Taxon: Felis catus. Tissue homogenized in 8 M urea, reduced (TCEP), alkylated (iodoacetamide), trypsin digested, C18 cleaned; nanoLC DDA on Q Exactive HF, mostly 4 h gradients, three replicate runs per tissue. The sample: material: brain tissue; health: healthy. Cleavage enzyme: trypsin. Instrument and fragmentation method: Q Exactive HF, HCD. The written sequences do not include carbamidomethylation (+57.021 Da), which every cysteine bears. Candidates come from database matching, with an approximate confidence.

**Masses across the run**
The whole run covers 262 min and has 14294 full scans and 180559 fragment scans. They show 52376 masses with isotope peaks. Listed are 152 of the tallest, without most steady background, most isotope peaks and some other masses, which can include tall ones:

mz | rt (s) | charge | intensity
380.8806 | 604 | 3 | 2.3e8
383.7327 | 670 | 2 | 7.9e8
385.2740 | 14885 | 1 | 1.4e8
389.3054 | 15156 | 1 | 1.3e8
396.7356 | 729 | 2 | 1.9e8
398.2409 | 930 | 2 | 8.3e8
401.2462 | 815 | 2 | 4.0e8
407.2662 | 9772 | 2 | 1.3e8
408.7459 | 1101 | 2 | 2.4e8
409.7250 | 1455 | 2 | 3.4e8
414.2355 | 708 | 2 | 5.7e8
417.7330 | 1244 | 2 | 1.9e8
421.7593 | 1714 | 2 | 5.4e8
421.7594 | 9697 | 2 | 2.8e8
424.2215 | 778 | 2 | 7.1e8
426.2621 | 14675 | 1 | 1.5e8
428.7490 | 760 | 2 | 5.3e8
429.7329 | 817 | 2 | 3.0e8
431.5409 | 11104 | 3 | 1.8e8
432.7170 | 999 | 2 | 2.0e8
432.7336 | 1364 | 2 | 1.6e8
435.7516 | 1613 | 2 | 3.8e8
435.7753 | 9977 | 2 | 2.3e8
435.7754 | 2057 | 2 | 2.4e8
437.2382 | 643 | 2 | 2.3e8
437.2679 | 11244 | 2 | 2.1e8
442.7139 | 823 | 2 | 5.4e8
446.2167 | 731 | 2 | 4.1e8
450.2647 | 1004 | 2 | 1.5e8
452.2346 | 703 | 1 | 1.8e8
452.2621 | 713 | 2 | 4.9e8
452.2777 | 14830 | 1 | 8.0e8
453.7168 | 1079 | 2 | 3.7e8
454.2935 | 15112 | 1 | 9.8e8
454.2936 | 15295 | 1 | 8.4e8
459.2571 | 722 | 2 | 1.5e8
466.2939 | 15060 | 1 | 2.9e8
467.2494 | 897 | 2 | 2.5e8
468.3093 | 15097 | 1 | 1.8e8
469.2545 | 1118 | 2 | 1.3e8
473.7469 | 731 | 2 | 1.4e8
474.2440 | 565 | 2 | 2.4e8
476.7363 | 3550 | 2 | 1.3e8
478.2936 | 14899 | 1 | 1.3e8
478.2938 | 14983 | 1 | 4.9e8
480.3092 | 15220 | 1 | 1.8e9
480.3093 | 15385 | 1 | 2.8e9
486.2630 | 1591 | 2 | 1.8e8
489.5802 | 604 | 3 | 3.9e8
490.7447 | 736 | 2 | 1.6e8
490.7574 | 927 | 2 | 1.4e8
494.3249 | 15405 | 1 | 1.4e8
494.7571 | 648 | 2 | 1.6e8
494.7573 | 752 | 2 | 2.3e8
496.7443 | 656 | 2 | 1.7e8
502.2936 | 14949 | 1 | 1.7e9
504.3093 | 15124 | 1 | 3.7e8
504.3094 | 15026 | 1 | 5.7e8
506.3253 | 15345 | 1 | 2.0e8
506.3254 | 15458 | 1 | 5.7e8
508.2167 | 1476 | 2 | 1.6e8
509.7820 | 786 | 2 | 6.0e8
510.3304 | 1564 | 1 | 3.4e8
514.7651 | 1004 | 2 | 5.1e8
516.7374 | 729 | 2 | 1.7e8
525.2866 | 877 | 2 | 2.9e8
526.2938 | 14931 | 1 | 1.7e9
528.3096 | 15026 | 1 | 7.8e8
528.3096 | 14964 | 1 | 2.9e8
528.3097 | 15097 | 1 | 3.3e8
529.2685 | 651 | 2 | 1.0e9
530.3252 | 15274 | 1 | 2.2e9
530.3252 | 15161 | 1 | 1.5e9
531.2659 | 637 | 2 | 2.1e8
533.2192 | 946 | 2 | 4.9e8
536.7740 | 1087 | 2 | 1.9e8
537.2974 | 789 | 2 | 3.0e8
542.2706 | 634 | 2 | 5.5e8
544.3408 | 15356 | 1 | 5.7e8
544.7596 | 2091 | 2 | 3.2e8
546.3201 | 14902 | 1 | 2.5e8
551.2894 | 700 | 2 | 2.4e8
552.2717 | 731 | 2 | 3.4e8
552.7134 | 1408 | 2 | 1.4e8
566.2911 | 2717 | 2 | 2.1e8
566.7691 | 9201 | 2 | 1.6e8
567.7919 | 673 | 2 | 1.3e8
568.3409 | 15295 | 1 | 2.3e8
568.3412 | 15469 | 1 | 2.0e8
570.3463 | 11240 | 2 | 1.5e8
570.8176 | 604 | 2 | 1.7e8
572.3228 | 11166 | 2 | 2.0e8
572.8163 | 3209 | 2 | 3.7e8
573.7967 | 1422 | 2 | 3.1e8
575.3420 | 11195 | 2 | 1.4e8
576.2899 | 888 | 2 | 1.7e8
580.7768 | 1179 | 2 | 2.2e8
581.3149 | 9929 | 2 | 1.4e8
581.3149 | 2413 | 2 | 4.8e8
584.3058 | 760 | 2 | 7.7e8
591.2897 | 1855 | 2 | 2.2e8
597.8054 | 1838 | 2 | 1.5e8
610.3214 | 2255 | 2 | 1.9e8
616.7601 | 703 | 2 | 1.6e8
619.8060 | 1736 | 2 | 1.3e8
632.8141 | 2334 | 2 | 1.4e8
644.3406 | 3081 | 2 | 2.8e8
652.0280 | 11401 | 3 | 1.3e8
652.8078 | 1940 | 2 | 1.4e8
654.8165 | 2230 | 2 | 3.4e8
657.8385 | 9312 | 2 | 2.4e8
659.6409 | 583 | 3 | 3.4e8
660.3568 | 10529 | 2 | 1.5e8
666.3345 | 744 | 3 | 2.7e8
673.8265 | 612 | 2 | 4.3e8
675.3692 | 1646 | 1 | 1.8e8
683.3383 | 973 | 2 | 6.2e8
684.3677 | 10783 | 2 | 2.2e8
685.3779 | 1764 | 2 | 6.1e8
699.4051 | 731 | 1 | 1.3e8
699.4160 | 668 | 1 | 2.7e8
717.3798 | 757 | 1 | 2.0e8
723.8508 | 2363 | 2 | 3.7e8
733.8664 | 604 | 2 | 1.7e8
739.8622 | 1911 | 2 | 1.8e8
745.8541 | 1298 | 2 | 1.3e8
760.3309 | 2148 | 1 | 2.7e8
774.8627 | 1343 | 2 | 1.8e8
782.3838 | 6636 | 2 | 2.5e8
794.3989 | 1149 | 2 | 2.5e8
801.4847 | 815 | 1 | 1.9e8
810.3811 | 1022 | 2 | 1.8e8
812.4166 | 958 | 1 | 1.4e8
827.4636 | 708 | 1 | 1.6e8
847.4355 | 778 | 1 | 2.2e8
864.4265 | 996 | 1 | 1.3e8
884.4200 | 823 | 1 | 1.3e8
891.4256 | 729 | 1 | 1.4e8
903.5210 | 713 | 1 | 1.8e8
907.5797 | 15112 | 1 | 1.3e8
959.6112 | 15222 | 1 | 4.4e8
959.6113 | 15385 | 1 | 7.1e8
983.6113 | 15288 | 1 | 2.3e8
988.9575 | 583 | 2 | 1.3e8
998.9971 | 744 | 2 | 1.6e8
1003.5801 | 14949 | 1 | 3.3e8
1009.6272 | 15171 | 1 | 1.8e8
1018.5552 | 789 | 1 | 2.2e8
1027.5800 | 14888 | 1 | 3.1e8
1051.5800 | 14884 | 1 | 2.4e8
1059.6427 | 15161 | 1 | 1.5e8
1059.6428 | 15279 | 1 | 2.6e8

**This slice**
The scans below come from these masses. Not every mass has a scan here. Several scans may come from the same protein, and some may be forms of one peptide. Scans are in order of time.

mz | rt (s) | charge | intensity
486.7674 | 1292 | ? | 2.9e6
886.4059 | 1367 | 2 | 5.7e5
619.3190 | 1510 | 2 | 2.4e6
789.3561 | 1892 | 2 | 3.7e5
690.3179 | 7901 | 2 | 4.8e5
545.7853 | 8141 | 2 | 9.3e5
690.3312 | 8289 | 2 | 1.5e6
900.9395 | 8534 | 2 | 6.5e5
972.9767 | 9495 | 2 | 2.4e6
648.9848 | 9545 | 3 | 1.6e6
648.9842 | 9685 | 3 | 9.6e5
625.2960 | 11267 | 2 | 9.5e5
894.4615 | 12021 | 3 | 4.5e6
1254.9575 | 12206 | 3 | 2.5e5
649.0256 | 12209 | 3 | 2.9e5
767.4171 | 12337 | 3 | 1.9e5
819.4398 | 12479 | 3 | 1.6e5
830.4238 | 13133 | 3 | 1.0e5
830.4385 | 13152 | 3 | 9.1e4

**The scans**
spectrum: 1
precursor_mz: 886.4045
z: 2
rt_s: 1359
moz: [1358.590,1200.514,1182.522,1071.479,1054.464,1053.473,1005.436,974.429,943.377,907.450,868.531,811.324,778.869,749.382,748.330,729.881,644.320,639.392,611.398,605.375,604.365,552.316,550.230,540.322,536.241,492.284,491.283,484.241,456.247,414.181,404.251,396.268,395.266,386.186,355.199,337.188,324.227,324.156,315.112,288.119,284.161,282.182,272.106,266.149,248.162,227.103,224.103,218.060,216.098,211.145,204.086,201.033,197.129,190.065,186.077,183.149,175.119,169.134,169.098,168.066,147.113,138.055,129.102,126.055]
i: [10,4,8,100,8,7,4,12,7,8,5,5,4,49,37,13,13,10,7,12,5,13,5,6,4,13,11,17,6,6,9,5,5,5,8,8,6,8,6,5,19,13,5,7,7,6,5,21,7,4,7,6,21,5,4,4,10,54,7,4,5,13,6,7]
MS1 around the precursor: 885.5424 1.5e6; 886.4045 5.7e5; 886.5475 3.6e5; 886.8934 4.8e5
Top hit: GCPVSAEPPEPTCENK
Reliability: 0.90
Protein: Holocytochrome c-type synthase (HCCS, A0ABI7VW96)
Peak assignments:
mz,ion
129.10,y1-H2O
147.11,y1
190.07,a2
218.06,b2
266.15,int. PVS-H2O
284.16,int. PVS
288.12,int. SAE
315.11,b3
324.16,int. EPP
355.20,int. PVSA
386.19,a4
414.18,b4
484.24,int. PVSAE
536.24,y9++
550.23,y4
748.33,y6
974.43,y8
1053.47,y9-H2O
1071.48,y9
1200.51,y10
1358.59,y12

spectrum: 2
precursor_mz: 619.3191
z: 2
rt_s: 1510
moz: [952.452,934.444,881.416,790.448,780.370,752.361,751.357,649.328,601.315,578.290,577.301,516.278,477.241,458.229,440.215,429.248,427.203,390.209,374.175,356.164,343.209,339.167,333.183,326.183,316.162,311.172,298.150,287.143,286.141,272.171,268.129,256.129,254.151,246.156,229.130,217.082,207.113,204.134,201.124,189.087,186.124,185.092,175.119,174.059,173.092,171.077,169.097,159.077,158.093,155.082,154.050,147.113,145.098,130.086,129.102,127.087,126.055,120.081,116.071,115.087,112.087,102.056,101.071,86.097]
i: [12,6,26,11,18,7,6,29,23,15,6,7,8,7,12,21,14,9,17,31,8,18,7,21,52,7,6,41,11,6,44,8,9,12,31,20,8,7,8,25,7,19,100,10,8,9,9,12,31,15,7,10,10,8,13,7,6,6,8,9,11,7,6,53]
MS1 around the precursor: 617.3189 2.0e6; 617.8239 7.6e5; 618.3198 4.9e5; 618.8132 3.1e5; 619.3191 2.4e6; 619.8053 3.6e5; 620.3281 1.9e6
Top hit: SEGSSPAFAASVK
Reliability: 0.65
Protein: Huntingtin (HTT, A0ABI7ZN57), if the peptide is right
Peak assignments:
mz,ion
102.06,Imm-E
120.08,Imm-F
129.10,y1-H2O
130.09,y1-NH3
147.11,y1
189.09,a2
217.08,b2
790.45,y8

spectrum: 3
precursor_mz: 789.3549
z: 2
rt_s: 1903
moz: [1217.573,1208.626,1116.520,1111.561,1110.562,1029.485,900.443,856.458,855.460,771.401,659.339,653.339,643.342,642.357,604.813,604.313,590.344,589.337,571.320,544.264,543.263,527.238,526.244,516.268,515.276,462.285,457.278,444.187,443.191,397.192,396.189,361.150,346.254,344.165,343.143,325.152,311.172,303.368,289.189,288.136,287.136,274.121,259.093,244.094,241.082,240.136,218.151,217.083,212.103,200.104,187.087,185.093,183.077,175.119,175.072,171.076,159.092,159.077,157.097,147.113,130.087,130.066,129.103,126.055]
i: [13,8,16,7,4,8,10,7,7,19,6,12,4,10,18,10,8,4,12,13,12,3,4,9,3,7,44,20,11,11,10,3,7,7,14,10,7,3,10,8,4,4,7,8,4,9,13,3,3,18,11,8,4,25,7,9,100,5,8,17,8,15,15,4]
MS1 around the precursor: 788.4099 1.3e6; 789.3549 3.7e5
Top hit: SSWTSEEEANPAAAK
Reliability: 0.99
Protein: Huntingtin (HTT, A0ABI7ZN57)
Peak assignments:
mz,ion
129.10,y1-H2O
130.09,y1-NH3
147.11,y1
159.09,Imm-W
175.07,b2
212.10,int. NP
217.08,int. SE
218.15,y2
240.14,int. PAA
241.08,int. EE-H2O
259.09,int. EE
274.12,int. SW
288.14,int. WT
289.19,y3
311.17,int. PAAA
343.14,b3-H2O
361.15,b3
444.19,b4-H2O
457.28,y5
571.32,y6
642.36,y7
771.40,y8
900.44,y9
1029.49,y10
1116.52,y11
1217.57,y12

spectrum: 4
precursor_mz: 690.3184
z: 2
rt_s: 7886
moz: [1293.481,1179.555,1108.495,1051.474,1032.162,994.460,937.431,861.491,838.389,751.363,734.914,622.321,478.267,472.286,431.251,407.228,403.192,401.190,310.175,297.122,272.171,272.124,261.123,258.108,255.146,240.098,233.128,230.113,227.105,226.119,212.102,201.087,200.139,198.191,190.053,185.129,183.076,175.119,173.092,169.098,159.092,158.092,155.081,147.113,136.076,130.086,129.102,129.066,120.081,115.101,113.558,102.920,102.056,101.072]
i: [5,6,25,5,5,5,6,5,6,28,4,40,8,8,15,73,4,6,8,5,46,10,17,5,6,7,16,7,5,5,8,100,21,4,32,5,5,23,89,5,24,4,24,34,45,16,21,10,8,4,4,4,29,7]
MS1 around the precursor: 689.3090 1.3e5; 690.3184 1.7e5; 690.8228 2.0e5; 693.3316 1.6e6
Top hit: AEAGGGWEGSAPYK
Reliability: 0.99
Protein: GRAM domain-containing protein (WBP2NL, A0ABI8AF01)
Peak assignments:
mz,ion
101.07,int. AG-CO
102.06,Imm-E
129.07,int. AG
129.10,y1-H2O
130.09,y1-NH3
136.08,Imm-Y
147.11,y1
159.09,Imm-W
169.10,int. AP
173.09,a2
183.08,b2-H2O
201.09,b2
233.13,int. PY-CO
240.10,int. EAG-H2O
258.11,int. EAG
261.12,int. PY
272.12,b3
310.18,y2
407.23,y3
478.27,y4
622.32,y6
751.36,y7
937.43,y8
994.46,y9
1051.47,y10
1108.50,y11
1179.56,y12

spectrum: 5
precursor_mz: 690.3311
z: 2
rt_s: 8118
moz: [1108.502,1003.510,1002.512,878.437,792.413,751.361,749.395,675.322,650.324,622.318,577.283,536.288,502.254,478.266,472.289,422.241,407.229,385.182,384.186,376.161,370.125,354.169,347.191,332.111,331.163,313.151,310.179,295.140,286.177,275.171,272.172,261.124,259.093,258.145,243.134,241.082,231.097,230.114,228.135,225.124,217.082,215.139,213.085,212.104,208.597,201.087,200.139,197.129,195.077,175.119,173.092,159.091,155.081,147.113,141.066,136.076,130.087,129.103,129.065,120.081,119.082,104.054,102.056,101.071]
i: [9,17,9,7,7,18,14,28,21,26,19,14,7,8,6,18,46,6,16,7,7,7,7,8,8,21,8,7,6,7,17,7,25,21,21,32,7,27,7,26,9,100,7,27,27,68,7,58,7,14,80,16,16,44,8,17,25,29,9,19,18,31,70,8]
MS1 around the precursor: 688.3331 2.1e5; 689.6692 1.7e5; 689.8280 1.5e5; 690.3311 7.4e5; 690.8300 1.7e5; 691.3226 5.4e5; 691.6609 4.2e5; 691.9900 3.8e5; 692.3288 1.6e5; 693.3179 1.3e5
Same precursor as scan 4, but 4 min later. Recurring here: that scan's b2, y1, y2, y3, y4, y6, y7 and y11.
Top hit: AEAGGGWEGSAPYK
Reliability: 0.90
Protein: GRAM domain-containing protein (WBP2NL, A0ABI8AF01)
Peak assignments:
mz,ion
102.06,Imm-E
129.10,y1-H2O
130.09,y1-NH3
136.08,Imm-Y
147.11,y1
159.09,Imm-W
173.09,a2
201.09,b2
310.18,y2
313.15,int. GSAP
407.23,y3
478.27,y4
622.32,y6
751.36,y7
1108.50,y11
Probably mixed in: ELEEEVNNFQK, 2+, precursor 689.83. Ions: b2 243.13, y2 275.17, y3 422.24, y5 650.32, y6 749.40, y7 878.44

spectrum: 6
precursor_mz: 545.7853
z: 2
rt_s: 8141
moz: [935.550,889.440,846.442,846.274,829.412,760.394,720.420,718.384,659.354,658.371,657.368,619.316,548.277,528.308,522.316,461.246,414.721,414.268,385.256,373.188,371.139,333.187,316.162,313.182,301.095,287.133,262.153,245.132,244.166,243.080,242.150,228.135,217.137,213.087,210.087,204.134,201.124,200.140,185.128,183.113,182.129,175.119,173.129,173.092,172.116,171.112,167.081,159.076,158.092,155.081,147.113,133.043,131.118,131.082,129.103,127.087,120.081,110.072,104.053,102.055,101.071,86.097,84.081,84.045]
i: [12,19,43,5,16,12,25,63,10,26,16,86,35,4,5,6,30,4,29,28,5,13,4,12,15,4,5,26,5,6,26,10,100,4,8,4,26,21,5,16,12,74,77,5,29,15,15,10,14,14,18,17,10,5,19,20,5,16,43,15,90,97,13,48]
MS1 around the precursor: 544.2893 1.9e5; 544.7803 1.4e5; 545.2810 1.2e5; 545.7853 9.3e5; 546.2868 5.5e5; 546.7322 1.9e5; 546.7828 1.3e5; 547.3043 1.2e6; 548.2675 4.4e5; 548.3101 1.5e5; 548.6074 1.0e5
Top hit: MLQVASQASR
Reliability: 0.99
Protein: GRAM domain-containing protein (WBP2NL, A0ABI8AF01)
Peak assignments:
mz,ion
84.05,Imm-Q-NH3
86.10,Imm-L/I
101.07,Imm-Q
104.05,Imm-M
131.08,int. AS-CO
158.09,y1-NH3
159.08,int. AS
171.11,int. VA
175.12,y1
200.14,int. QV-CO
217.14,a2
228.14,int. QV
242.15,int. LQ
245.13,b2
262.15,y2
287.13,int. ASQ
316.16,y3-NH3
333.19,y3
373.19,b3
414.72,y8-H2O++
461.25,y4
548.28,y5
619.32,y6
718.38,y7
829.41,b8
846.44,y8

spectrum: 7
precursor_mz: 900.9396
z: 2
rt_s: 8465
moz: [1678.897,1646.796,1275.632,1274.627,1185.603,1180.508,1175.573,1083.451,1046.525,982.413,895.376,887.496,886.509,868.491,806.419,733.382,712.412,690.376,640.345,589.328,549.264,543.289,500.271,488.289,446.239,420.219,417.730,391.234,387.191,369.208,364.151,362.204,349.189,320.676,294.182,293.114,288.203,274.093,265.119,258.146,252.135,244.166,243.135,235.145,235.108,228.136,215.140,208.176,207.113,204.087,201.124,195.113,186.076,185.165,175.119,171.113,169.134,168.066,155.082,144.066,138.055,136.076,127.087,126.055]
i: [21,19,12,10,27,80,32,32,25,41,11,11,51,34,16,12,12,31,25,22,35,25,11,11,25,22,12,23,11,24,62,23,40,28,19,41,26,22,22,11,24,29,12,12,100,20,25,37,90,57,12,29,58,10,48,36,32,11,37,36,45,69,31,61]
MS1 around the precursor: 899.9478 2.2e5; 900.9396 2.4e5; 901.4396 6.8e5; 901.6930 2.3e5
Top hit: AYEYVECPVTGAVAGSK
Reliability: 0.99
Protein: Holocytochrome c-type synthase (HCCS, A0ABI7VW96)
Peak assignments:
mz,ion
136.08,Imm-Y
207.11,a2
228.14,int. GAV
235.11,b2
258.15,int. VTG
362.20,y4
364.15,b3
589.33,y7
690.38,y8
868.49,y10-H2O
886.51,y10
1046.53,y11
1175.57,y12
1274.63,y13
1275.63,y13 iso1

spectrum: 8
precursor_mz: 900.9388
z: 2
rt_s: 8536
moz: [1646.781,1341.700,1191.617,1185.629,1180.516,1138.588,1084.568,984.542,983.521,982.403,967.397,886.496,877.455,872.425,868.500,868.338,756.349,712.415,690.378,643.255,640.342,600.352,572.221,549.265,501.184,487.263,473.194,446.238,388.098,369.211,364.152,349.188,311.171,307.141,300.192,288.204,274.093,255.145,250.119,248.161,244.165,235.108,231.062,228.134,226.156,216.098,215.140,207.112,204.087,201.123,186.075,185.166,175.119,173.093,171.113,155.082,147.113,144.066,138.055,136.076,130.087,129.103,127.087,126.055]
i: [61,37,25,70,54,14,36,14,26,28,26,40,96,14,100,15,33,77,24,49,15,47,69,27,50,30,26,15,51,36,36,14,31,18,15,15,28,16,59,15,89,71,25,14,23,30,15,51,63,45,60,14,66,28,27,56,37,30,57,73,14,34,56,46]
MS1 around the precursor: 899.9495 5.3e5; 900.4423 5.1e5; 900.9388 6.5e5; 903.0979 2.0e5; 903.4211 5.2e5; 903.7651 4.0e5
The same precursor as scan 7. Shared peaks include that scan's b2, b3, y8 and y10.
Top hit: AYEYVECPVTGAVAGSK
Reliability: 0.90
Protein: Holocytochrome c-type synthase (HCCS, A0ABI7VW96)
Peak assignments:
mz,ion
129.10,y1-H2O
130.09,y1-NH3
136.08,Imm-Y
147.11,y1
207.11,a2
235.11,b2
364.15,b3
690.38,y8
886.50,y10

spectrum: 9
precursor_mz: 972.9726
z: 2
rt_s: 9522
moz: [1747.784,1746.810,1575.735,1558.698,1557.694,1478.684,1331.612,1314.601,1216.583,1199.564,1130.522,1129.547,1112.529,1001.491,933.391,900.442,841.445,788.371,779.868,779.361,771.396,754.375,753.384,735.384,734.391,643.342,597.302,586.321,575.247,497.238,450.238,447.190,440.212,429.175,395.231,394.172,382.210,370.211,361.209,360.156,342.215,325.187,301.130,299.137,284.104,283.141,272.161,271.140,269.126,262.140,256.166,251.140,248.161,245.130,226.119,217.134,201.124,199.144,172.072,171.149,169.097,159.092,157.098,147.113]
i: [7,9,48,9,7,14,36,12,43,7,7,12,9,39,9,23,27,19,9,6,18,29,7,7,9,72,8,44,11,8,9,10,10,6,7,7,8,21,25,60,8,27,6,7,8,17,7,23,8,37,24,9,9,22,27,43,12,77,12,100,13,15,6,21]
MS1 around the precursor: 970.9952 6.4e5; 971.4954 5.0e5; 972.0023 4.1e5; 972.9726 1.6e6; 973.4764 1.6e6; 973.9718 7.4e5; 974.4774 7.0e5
Top hit: VVGNPFDSQTEQGPQVDK
Reliability: 0.99
Protein: Aldehyde dehydrogenase domain-containing protein (ALDH2, A0ABI8ADG5)
Peak assignments:
mz,ion
147.11,y1
157.10,int. VG
171.15,a2
172.07,int. GN
199.14,b2
217.13,int. PF-CO
226.12,int. PQ
245.13,int. PF
256.17,b3
262.14,y2
269.13,int. GNP
271.14,int. VGN
283.14,int. QGP
325.19,int. PQV
342.22,a4
360.16,int. PFD
361.21,y3
370.21,b4
382.21,int. GPQV
440.21,int. PQVD
447.19,int. PFDS
450.24,b5-NH3
575.25,int. PFDSQ
586.32,y5
597.30,b6-NH3
643.34,y6
753.38,y7-H2O
754.38,y7-NH3
771.40,y7
779.36,y14-H2O++
779.87,y14-H2O++ iso1
788.37,y14++
900.44,y8
1001.49,y9
1112.53,y10-NH3
1129.55,y10
1199.56,y11-NH3
1216.58,y11
1331.61,y12
1478.68,y13
1558.70,y14-NH3
1575.74,y14
1746.81,y16

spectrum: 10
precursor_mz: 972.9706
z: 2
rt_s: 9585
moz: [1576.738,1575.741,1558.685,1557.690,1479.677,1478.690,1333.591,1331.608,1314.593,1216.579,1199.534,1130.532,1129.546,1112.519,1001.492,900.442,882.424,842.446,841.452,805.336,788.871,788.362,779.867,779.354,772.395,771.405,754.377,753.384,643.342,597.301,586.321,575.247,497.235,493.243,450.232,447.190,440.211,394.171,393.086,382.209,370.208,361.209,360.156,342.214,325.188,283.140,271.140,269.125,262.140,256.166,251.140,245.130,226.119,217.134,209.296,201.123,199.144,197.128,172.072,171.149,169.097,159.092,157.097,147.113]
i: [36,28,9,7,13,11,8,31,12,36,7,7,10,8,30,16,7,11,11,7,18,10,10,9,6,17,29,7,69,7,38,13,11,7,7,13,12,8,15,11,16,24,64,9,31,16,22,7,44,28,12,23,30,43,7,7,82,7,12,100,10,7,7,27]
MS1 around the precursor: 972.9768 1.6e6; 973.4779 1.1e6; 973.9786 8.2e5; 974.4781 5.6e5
The same precursor as scan 9. Recurring here: scan 9's y8, y9, y10, y11, y12, y13, y14 and y14++.
Top hit: VVGNPFDSQTEQGPQVDK
Reliability: 0.99
Protein: Aldehyde dehydrogenase domain-containing protein (ALDH2, A0ABI8ADG5)
Peak assignments:
mz,ion
147.11,y1
157.10,int. VG
171.15,a2
172.07,int. GN
199.14,b2
217.13,int. PF-CO
226.12,int. PQ
245.13,int. PF
256.17,b3
262.14,y2
269.13,int. GNP
271.14,int. VGN
283.14,int. QGP
325.19,int. PQV
342.21,a4
360.16,int. PFD
361.21,y3
370.21,b4
382.21,int. GPQV
440.21,int. PQVD
447.19,int. PFDS
450.23,b5-NH3
575.25,int. PFDSQ
586.32,y5
597.30,b6-NH3
643.34,y6
753.38,y7-H2O
754.38,y7-NH3
771.41,y7
788.36,y14++
882.42,y8-H2O
900.44,y8
1001.49,y9
1112.52,y10-NH3
1129.55,y10
1216.58,y11
1314.59,y12-NH3
1331.61,y12
1478.69,y13
1575.74,y14
1576.74,y14 iso1

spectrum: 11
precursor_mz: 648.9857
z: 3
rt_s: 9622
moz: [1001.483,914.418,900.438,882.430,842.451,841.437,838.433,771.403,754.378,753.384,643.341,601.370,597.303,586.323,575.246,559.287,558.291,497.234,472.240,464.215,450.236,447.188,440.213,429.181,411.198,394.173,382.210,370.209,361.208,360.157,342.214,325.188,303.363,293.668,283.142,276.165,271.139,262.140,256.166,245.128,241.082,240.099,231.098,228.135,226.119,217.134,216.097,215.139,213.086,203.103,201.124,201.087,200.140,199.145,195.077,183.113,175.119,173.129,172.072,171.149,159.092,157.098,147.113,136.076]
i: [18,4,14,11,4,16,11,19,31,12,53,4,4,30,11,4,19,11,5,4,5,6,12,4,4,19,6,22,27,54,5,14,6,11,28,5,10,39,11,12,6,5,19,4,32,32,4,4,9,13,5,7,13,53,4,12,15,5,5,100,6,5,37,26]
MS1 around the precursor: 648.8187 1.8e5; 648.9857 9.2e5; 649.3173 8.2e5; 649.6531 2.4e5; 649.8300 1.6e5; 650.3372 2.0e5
Same neutral mass as scan 9, in a different charge state, but 2 min later. Recurring here: that scan's y1, y2, y3, y5, y6, y7, y8 and y9.
Top hit: VVGNPFDSQTEQGPQVDK
Reliability: 0.99
Protein: Aldehyde dehydrogenase domain-containing protein (ALDH2, A0ABI8ADG5)
Peak assignments:
mz,ion
147.11,y1
157.10,int. VG
171.15,a2
172.07,int. GN
199.15,b2
200.14,int. QV-CO
203.10,int. TE-CO
213.09,int. TE-H2O
216.10,int. SQ
217.13,int. PF-CO
226.12,int. PQ
228.14,int. QV
231.10,int. TE
245.13,int. PF
256.17,b3
262.14,y2
271.14,int. VGN
283.14,int. QGP
293.67,y5++
325.19,int. PQV
342.21,a4
360.16,int. PFD
361.21,y3
370.21,b4
382.21,int. GPQV
411.20,int. QGPQ
440.21,int. PQVD
447.19,int. PFDS
450.24,b5-NH3
472.24,y4-NH3
575.25,int. PFDSQ
586.32,y5
597.30,b6-NH3
643.34,y6
753.38,y7-H2O
754.38,y7-NH3
771.40,y7
882.43,y8-H2O
900.44,y8
1001.48,y9

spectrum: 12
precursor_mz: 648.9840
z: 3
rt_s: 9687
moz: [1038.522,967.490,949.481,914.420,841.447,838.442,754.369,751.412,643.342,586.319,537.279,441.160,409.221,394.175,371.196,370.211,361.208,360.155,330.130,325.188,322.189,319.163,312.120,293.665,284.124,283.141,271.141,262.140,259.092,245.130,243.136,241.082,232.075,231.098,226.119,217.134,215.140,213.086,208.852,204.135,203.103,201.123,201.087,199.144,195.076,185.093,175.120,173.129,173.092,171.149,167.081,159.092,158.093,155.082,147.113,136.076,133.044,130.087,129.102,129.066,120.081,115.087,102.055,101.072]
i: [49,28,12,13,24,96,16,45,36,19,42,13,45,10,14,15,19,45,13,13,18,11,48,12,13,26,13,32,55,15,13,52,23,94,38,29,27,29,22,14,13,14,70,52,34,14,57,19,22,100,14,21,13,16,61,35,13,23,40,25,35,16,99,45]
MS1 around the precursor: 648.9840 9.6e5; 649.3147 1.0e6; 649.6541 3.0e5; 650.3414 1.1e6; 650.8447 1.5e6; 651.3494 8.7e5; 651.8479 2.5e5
Same neutral mass as scan 9, at another charge, but 3 min later. Shared peaks include that scan's b2, b4, y1, y2, y3, y5 and y6.
Top hit: VVGNPFDSQTEQGPQVDK
Reliability: 0.90
Protein: Aldehyde dehydrogenase domain-containing protein (ALDH2, A0ABI8ADG5)
Peak assignments:
mz,ion
101.07,Imm-Q
102.06,Imm-E
120.08,Imm-F
129.10,y1-H2O
130.09,y1-NH3
147.11,y1
171.15,a2
199.14,b2
262.14,y2
271.14,int. VGN
283.14,int. QGP
293.67,y5++
325.19,int. PQV
360.16,int. PFD
361.21,y3
370.21,b4
586.32,y5
643.34,y6
754.37,y7-NH3
Probably mixed in: EEAESTLQSFR, 2+, precursor 648.81. Ions: y1 175.12, b2 259.09, y2 322.19, b3 330.13, y3 409.22, y4 537.28, y6 751.41, y7 838.44, y8 967.49, y9 1038.52

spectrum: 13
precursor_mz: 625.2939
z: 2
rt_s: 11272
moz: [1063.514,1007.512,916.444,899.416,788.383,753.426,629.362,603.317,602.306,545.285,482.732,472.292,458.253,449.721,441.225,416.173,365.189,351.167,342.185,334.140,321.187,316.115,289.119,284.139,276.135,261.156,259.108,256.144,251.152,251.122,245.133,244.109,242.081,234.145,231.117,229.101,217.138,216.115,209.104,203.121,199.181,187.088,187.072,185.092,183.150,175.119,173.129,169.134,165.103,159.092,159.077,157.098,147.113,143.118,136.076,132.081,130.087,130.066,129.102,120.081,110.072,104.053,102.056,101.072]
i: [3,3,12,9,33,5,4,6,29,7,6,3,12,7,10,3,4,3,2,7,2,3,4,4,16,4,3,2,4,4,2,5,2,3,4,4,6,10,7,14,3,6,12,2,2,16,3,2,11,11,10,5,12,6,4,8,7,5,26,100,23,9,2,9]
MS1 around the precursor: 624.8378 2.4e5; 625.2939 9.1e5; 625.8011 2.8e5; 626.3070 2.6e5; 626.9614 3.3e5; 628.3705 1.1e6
Top hit: DAFQWGSPWR
Reliability: 0.99
Protein: Aldehyde dehydrogenase domain-containing protein (ALDH2, A0ABI8ADG5)
Peak assignments:
mz,ion
101.07,Imm-Q
120.08,Imm-F
157.10,int. SP-CO
159.08,a2
159.09,Imm-W
175.12,y1
185.09,int. SP
187.07,b2
216.12,int. WG-CO
244.11,int. WG
256.14,int. PW-CO
276.14,int. FQ
284.14,int. PW
334.14,b3
441.23,y3-NH3
449.72,y7-H2O++
458.25,y3
545.29,y4
602.31,y5
788.38,y6
899.42,y7-NH3
916.44,y7
1063.51,y8

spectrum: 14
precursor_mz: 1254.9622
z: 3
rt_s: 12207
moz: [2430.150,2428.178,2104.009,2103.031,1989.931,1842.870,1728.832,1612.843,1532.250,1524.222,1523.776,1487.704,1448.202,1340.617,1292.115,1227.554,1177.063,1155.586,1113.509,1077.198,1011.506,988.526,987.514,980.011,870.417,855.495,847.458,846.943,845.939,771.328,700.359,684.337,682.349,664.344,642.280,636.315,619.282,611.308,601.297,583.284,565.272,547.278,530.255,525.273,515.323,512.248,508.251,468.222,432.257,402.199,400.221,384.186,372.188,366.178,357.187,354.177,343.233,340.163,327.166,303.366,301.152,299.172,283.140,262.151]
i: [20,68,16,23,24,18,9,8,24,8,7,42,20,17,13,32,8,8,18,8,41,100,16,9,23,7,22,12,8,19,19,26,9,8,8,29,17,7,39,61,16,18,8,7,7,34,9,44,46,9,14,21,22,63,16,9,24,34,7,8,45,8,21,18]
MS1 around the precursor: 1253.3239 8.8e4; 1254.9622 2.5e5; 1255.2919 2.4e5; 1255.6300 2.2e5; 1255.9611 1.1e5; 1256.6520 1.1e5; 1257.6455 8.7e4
Top hit: SAAATQAVPAPNQQPEVLFNQIFINNEWHDAVSR
Reliability: 0.99
Protein: Aldehyde dehydrogenase domain-containing protein (ALDH2, A0ABI8ADG5)
Peak assignments:
mz,ion
262.15,y2
283.14,b4-H2O
299.17,int. QAV
301.15,b4
340.16,int. PNQ
354.18,int. QQP
372.19,int. AATQ
384.19,b5-H2O
402.20,b5
432.26,y4
508.25,int. PAPNQ
512.25,b6-H2O
530.26,b6
547.28,y5
565.27,int. PNQQP
583.28,b7-H2O
601.30,b7
682.35,b8-H2O
684.34,y6
700.36,b8
870.42,y7
1113.51,y9
1227.55,y10
1340.62,y11
1448.20,y24++
1487.70,y12
1532.25,y26++
1728.83,y14
1842.87,y15
1989.93,y16
2103.03,y17
2428.18,y20

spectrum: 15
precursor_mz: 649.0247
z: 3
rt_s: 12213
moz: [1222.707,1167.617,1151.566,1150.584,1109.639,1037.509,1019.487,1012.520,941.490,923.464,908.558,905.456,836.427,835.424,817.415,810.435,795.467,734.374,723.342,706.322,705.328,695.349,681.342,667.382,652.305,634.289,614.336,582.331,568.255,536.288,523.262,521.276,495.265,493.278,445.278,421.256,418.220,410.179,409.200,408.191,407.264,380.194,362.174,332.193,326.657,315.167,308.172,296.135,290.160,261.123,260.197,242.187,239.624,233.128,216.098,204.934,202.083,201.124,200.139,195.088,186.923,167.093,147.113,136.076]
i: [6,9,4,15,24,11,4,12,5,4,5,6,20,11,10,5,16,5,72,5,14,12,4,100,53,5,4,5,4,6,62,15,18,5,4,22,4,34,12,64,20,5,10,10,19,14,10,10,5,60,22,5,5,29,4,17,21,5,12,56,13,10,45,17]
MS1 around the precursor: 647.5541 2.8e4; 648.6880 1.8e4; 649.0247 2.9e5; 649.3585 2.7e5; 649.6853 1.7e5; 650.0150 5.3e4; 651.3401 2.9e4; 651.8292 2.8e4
Top hit: HGTNIEAISNLKPYFLK
Reliability: 0.99
Protein: Acetyl-CoA acetyltransferase 2 (HMGCLL1, A0ABI7Z4M2)
Peak assignments:
mz,ion
136.08,Imm-Y
147.11,y1
167.09,a2
195.09,b2
201.12,int. IS
202.08,int. SN
216.10,int. TN
233.13,int. PY-CO
242.19,y2-H2O
260.20,y2
261.12,int. PY
296.14,b3
315.17,int. ISN
326.66,b6++
362.17,b7++
407.26,y3
408.19,int. PYF
410.18,b4
495.27,a5
521.28,int. PYFL
523.26,b5
536.29,int. KPYF
634.29,b6-H2O
652.31,b6
667.38,y5
695.35,a7
705.33,b7-H2O
706.32,b7-NH3
723.34,b7
795.47,y6
836.43,b8
905.46,b9-H2O
908.56,y7
923.46,b9
1019.49,b10-H2O
1037.51,b10
1109.64,y9
1150.58,b11
1222.71,y10
Probably mixed in: HGLLPSETVAMVEHINAK, 3+, precursor 649.35. Ions: b3 308.17, y3 332.19, b4 421.26, y4 445.28, y5 582.33, y8 941.49, y9 1012.52

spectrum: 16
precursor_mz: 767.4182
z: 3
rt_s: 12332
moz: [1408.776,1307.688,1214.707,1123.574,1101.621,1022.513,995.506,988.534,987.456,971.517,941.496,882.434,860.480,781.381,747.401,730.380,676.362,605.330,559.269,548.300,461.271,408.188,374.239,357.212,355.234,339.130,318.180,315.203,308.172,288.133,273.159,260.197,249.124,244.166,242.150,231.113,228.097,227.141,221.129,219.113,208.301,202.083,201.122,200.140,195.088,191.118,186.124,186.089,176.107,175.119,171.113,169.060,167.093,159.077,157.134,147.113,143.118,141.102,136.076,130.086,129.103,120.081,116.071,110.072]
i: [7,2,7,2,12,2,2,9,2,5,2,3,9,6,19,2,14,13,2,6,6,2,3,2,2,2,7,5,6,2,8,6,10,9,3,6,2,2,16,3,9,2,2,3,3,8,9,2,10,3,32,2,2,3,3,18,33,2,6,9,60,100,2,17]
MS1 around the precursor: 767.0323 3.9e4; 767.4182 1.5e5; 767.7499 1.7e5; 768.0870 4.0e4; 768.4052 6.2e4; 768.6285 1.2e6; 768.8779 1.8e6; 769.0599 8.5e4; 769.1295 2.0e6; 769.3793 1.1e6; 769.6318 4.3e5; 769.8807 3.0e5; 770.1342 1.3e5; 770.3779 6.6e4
Top hit: VAFTGSTEVGHLIQIAAGSSNLK
Reliability: 0.99
Protein: Aldehyde dehydrogenase domain-containing protein (ALDH2, A0ABI8ADG5)
Peak assignments:
mz,ion
110.07,Imm-H
120.08,Imm-F
129.10,y1-H2O
130.09,y1-NH3
143.12,a2
147.11,y1
159.08,int. TG
167.09,int. GH-CO
171.11,b2
191.12,int. AF-CO
195.09,int. GH
202.08,int. SN
219.11,int. AF
221.13,int. FT-CO
231.11,int. FT-H2O
242.15,int. IQ
249.12,int. FT
260.20,y2
308.17,int. GHL
318.18,b3
355.23,int. LIQ
357.21,y3-NH3
374.24,y3
461.27,y4
548.30,y5
605.33,y6
676.36,y7
730.38,y8-NH3
747.40,y8
860.48,y9
941.50,y19++
971.52,y10-NH3
988.53,y10
1101.62,y11
1214.71,y12
1408.78,y14

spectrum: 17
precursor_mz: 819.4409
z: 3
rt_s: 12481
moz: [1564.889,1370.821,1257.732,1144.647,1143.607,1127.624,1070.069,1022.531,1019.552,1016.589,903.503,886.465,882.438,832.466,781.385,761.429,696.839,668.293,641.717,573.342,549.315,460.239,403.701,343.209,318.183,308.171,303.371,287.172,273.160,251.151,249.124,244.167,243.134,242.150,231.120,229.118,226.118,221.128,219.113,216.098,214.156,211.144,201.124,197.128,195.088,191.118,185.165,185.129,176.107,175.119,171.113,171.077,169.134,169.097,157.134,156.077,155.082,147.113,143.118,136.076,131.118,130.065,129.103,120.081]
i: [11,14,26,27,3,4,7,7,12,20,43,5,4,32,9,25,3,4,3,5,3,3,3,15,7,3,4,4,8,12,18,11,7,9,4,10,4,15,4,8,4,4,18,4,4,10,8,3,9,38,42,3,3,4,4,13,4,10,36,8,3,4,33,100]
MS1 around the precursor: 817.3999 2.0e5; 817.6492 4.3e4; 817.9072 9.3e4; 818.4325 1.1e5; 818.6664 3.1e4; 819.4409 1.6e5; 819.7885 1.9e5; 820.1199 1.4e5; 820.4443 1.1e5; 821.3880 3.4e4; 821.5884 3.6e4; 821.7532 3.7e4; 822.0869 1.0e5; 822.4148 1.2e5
Compared with scan 16, this peptide measures about 156.07 Da heavier. Shared peaks include scan 16's b2 and b3. Moved by the same mass, divided by the ion's charge: scan 16's y19++ to 1019.55 (y20++ here).
Top hit: VAFTGSTEVGHLIQIAAGSSNLKR
Reliability: 0.99
Protein: Aldehyde dehydrogenase domain-containing protein (ALDH2, A0ABI8ADG5)
Peak assignments:
mz,ion
120.08,Imm-F
143.12,a2
157.13,int. IA-CO
171.11,b2
175.12,y1
185.13,int. IA
191.12,int. AF-CO
195.09,int. GH
201.12,int. EV-CO
214.16,int. IQ-CO
216.10,int. AGS
219.11,int. AF
221.13,int. FT-CO
229.12,int. EV
242.15,int. IQ
249.12,int. FT
251.15,int. HL
308.17,int. GHL
318.18,b3
761.43,y7
832.47,y8
886.47,y9-NH3
903.50,y9
1016.59,y10
1019.55,y20++
1070.07,y21++
1127.62,y11-NH3
1143.61,y22++
1144.65,y11
1257.73,y12
1370.82,y13
1564.89,y15

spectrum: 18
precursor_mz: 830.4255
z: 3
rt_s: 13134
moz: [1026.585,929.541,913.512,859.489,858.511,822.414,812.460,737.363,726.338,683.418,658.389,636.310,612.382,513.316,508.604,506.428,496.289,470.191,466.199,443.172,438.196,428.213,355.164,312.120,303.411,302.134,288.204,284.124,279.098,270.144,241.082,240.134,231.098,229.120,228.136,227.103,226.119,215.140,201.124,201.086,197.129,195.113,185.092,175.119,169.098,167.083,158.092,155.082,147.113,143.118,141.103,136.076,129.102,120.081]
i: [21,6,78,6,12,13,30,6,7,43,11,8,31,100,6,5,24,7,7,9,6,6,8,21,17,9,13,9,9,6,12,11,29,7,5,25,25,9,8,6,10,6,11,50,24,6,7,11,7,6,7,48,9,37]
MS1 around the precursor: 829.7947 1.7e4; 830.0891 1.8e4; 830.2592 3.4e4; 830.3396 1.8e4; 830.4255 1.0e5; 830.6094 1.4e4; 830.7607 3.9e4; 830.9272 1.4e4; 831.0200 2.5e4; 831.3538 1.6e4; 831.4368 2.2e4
Top hit: EEAATELTGGLYDLITEAVPQLR
Reliability: 0.90
Protein: proline--tRNA ligase (PARS2, A0ABI7XYV7)
Peak assignments:
mz,ion
136.08,Imm-Y
158.09,y1-NH3
175.12,y1
197.13,int. VP
201.09,int. EA
201.12,int. DL-CO
215.14,int. LT
226.12,int. PQ
228.14,int. GGL
229.12,int. DL
231.10,a2
241.08,b2-H2O
279.10,int. YD
288.20,y2
302.13,a3
312.12,b3-H2O
496.29,y4-NH3
513.32,y4
612.38,y5
683.42,y6
726.34,b7-H2O
812.46,y7
913.51,y8
1026.59,y9

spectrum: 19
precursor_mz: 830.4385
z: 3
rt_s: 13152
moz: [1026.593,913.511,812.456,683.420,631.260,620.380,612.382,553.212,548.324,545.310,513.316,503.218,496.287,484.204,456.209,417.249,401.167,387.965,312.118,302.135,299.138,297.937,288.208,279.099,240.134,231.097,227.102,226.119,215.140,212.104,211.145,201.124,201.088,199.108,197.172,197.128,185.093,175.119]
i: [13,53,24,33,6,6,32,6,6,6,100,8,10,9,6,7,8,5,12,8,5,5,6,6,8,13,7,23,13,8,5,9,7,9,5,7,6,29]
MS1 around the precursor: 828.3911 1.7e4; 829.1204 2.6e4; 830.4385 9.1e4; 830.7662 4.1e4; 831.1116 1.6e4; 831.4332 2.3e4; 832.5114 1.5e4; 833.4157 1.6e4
Same precursor as scan 18 and at about the same time. Recurring here: that scan's y1, y2, y4, y5, y6, y7, y8 and y9.
Top hit: EEAATELTGGLYDLITEAVPQLR
Reliability: 0.90
Protein: proline--tRNA ligase (PARS2, A0ABI7XYV7)
Peak assignments:
mz,ion
175.12,y1
197.13,int. VP
201.09,int. EA
215.14,int. LT
226.12,int. PQ
231.10,a2
279.10,int. YD
288.21,y2
302.14,a3
312.12,b3-H2O
401.17,b4
484.20,b5-H2O
496.29,y4-NH3
513.32,y4
612.38,y5
631.26,b6
683.42,y6
812.46,y7
913.51,y8
1026.59,y9

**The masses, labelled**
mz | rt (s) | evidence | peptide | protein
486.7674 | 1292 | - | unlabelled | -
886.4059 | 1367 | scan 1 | GCPVSAEPPEPTCENK | HCCS
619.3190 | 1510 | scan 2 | SEGSSPAFAASVK (uncertain) | HTT, if the peptide is right
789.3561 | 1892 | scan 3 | SSWTSEEEANPAAAK | HTT
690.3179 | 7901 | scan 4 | AEAGGGWEGSAPYK | WBP2NL
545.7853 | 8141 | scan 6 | MLQVASQASR | WBP2NL
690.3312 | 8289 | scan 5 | AEAGGGWEGSAPYK | WBP2NL
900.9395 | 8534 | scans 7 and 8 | AYEYVECPVTGAVAGSK | HCCS
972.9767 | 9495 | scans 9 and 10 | VVGNPFDSQTEQGPQVDK | ALDH2
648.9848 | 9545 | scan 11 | VVGNPFDSQTEQGPQVDK | ALDH2
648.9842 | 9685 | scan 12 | VVGNPFDSQTEQGPQVDK | ALDH2
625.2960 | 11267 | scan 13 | DAFQWGSPWR | ALDH2
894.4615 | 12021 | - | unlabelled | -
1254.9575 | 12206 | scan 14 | SAAATQAVPAPNQQPEVLFNQIFINNEWHDAVSR | ALDH2
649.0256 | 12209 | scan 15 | HGTNIEAISNLKPYFLK | HMGCLL1
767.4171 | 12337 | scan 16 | VAFTGSTEVGHLIQIAAGSSNLK | ALDH2
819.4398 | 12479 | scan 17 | VAFTGSTEVGHLIQIAAGSSNLKR | ALDH2
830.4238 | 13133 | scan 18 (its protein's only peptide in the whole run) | EEAATELTGGLYDLITEAVPQLR | PARS2 (rests on one peptide)
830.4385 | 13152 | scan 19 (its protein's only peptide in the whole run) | EEAATELTGGLYDLITEAVPQLR | PARS2 (rests on one peptide)

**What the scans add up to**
- Scans 1, 7 and 8: 2 peptides of Holocytochrome c-type synthase (HCCS, A0ABI7VW96). These scans cover residues 38-53 and 64-80 of its 272 residues.
- Scans 4, 5 and 6: 2 peptides of GRAM domain-containing protein (WBP2NL, A0ABI8AF01). These scans cover residues 118-131 and 146-155 of its 281 residues.
- Scans 9, 10, 11, 12, 13, 14, 16 and 17: 5 peptides of Aldehyde dehydrogenase domain-containing protein (ALDH2, A0ABI8ADG5). These scans cover residues 18-51, 85-94, 258-281 and 347-364 of its 596 residues.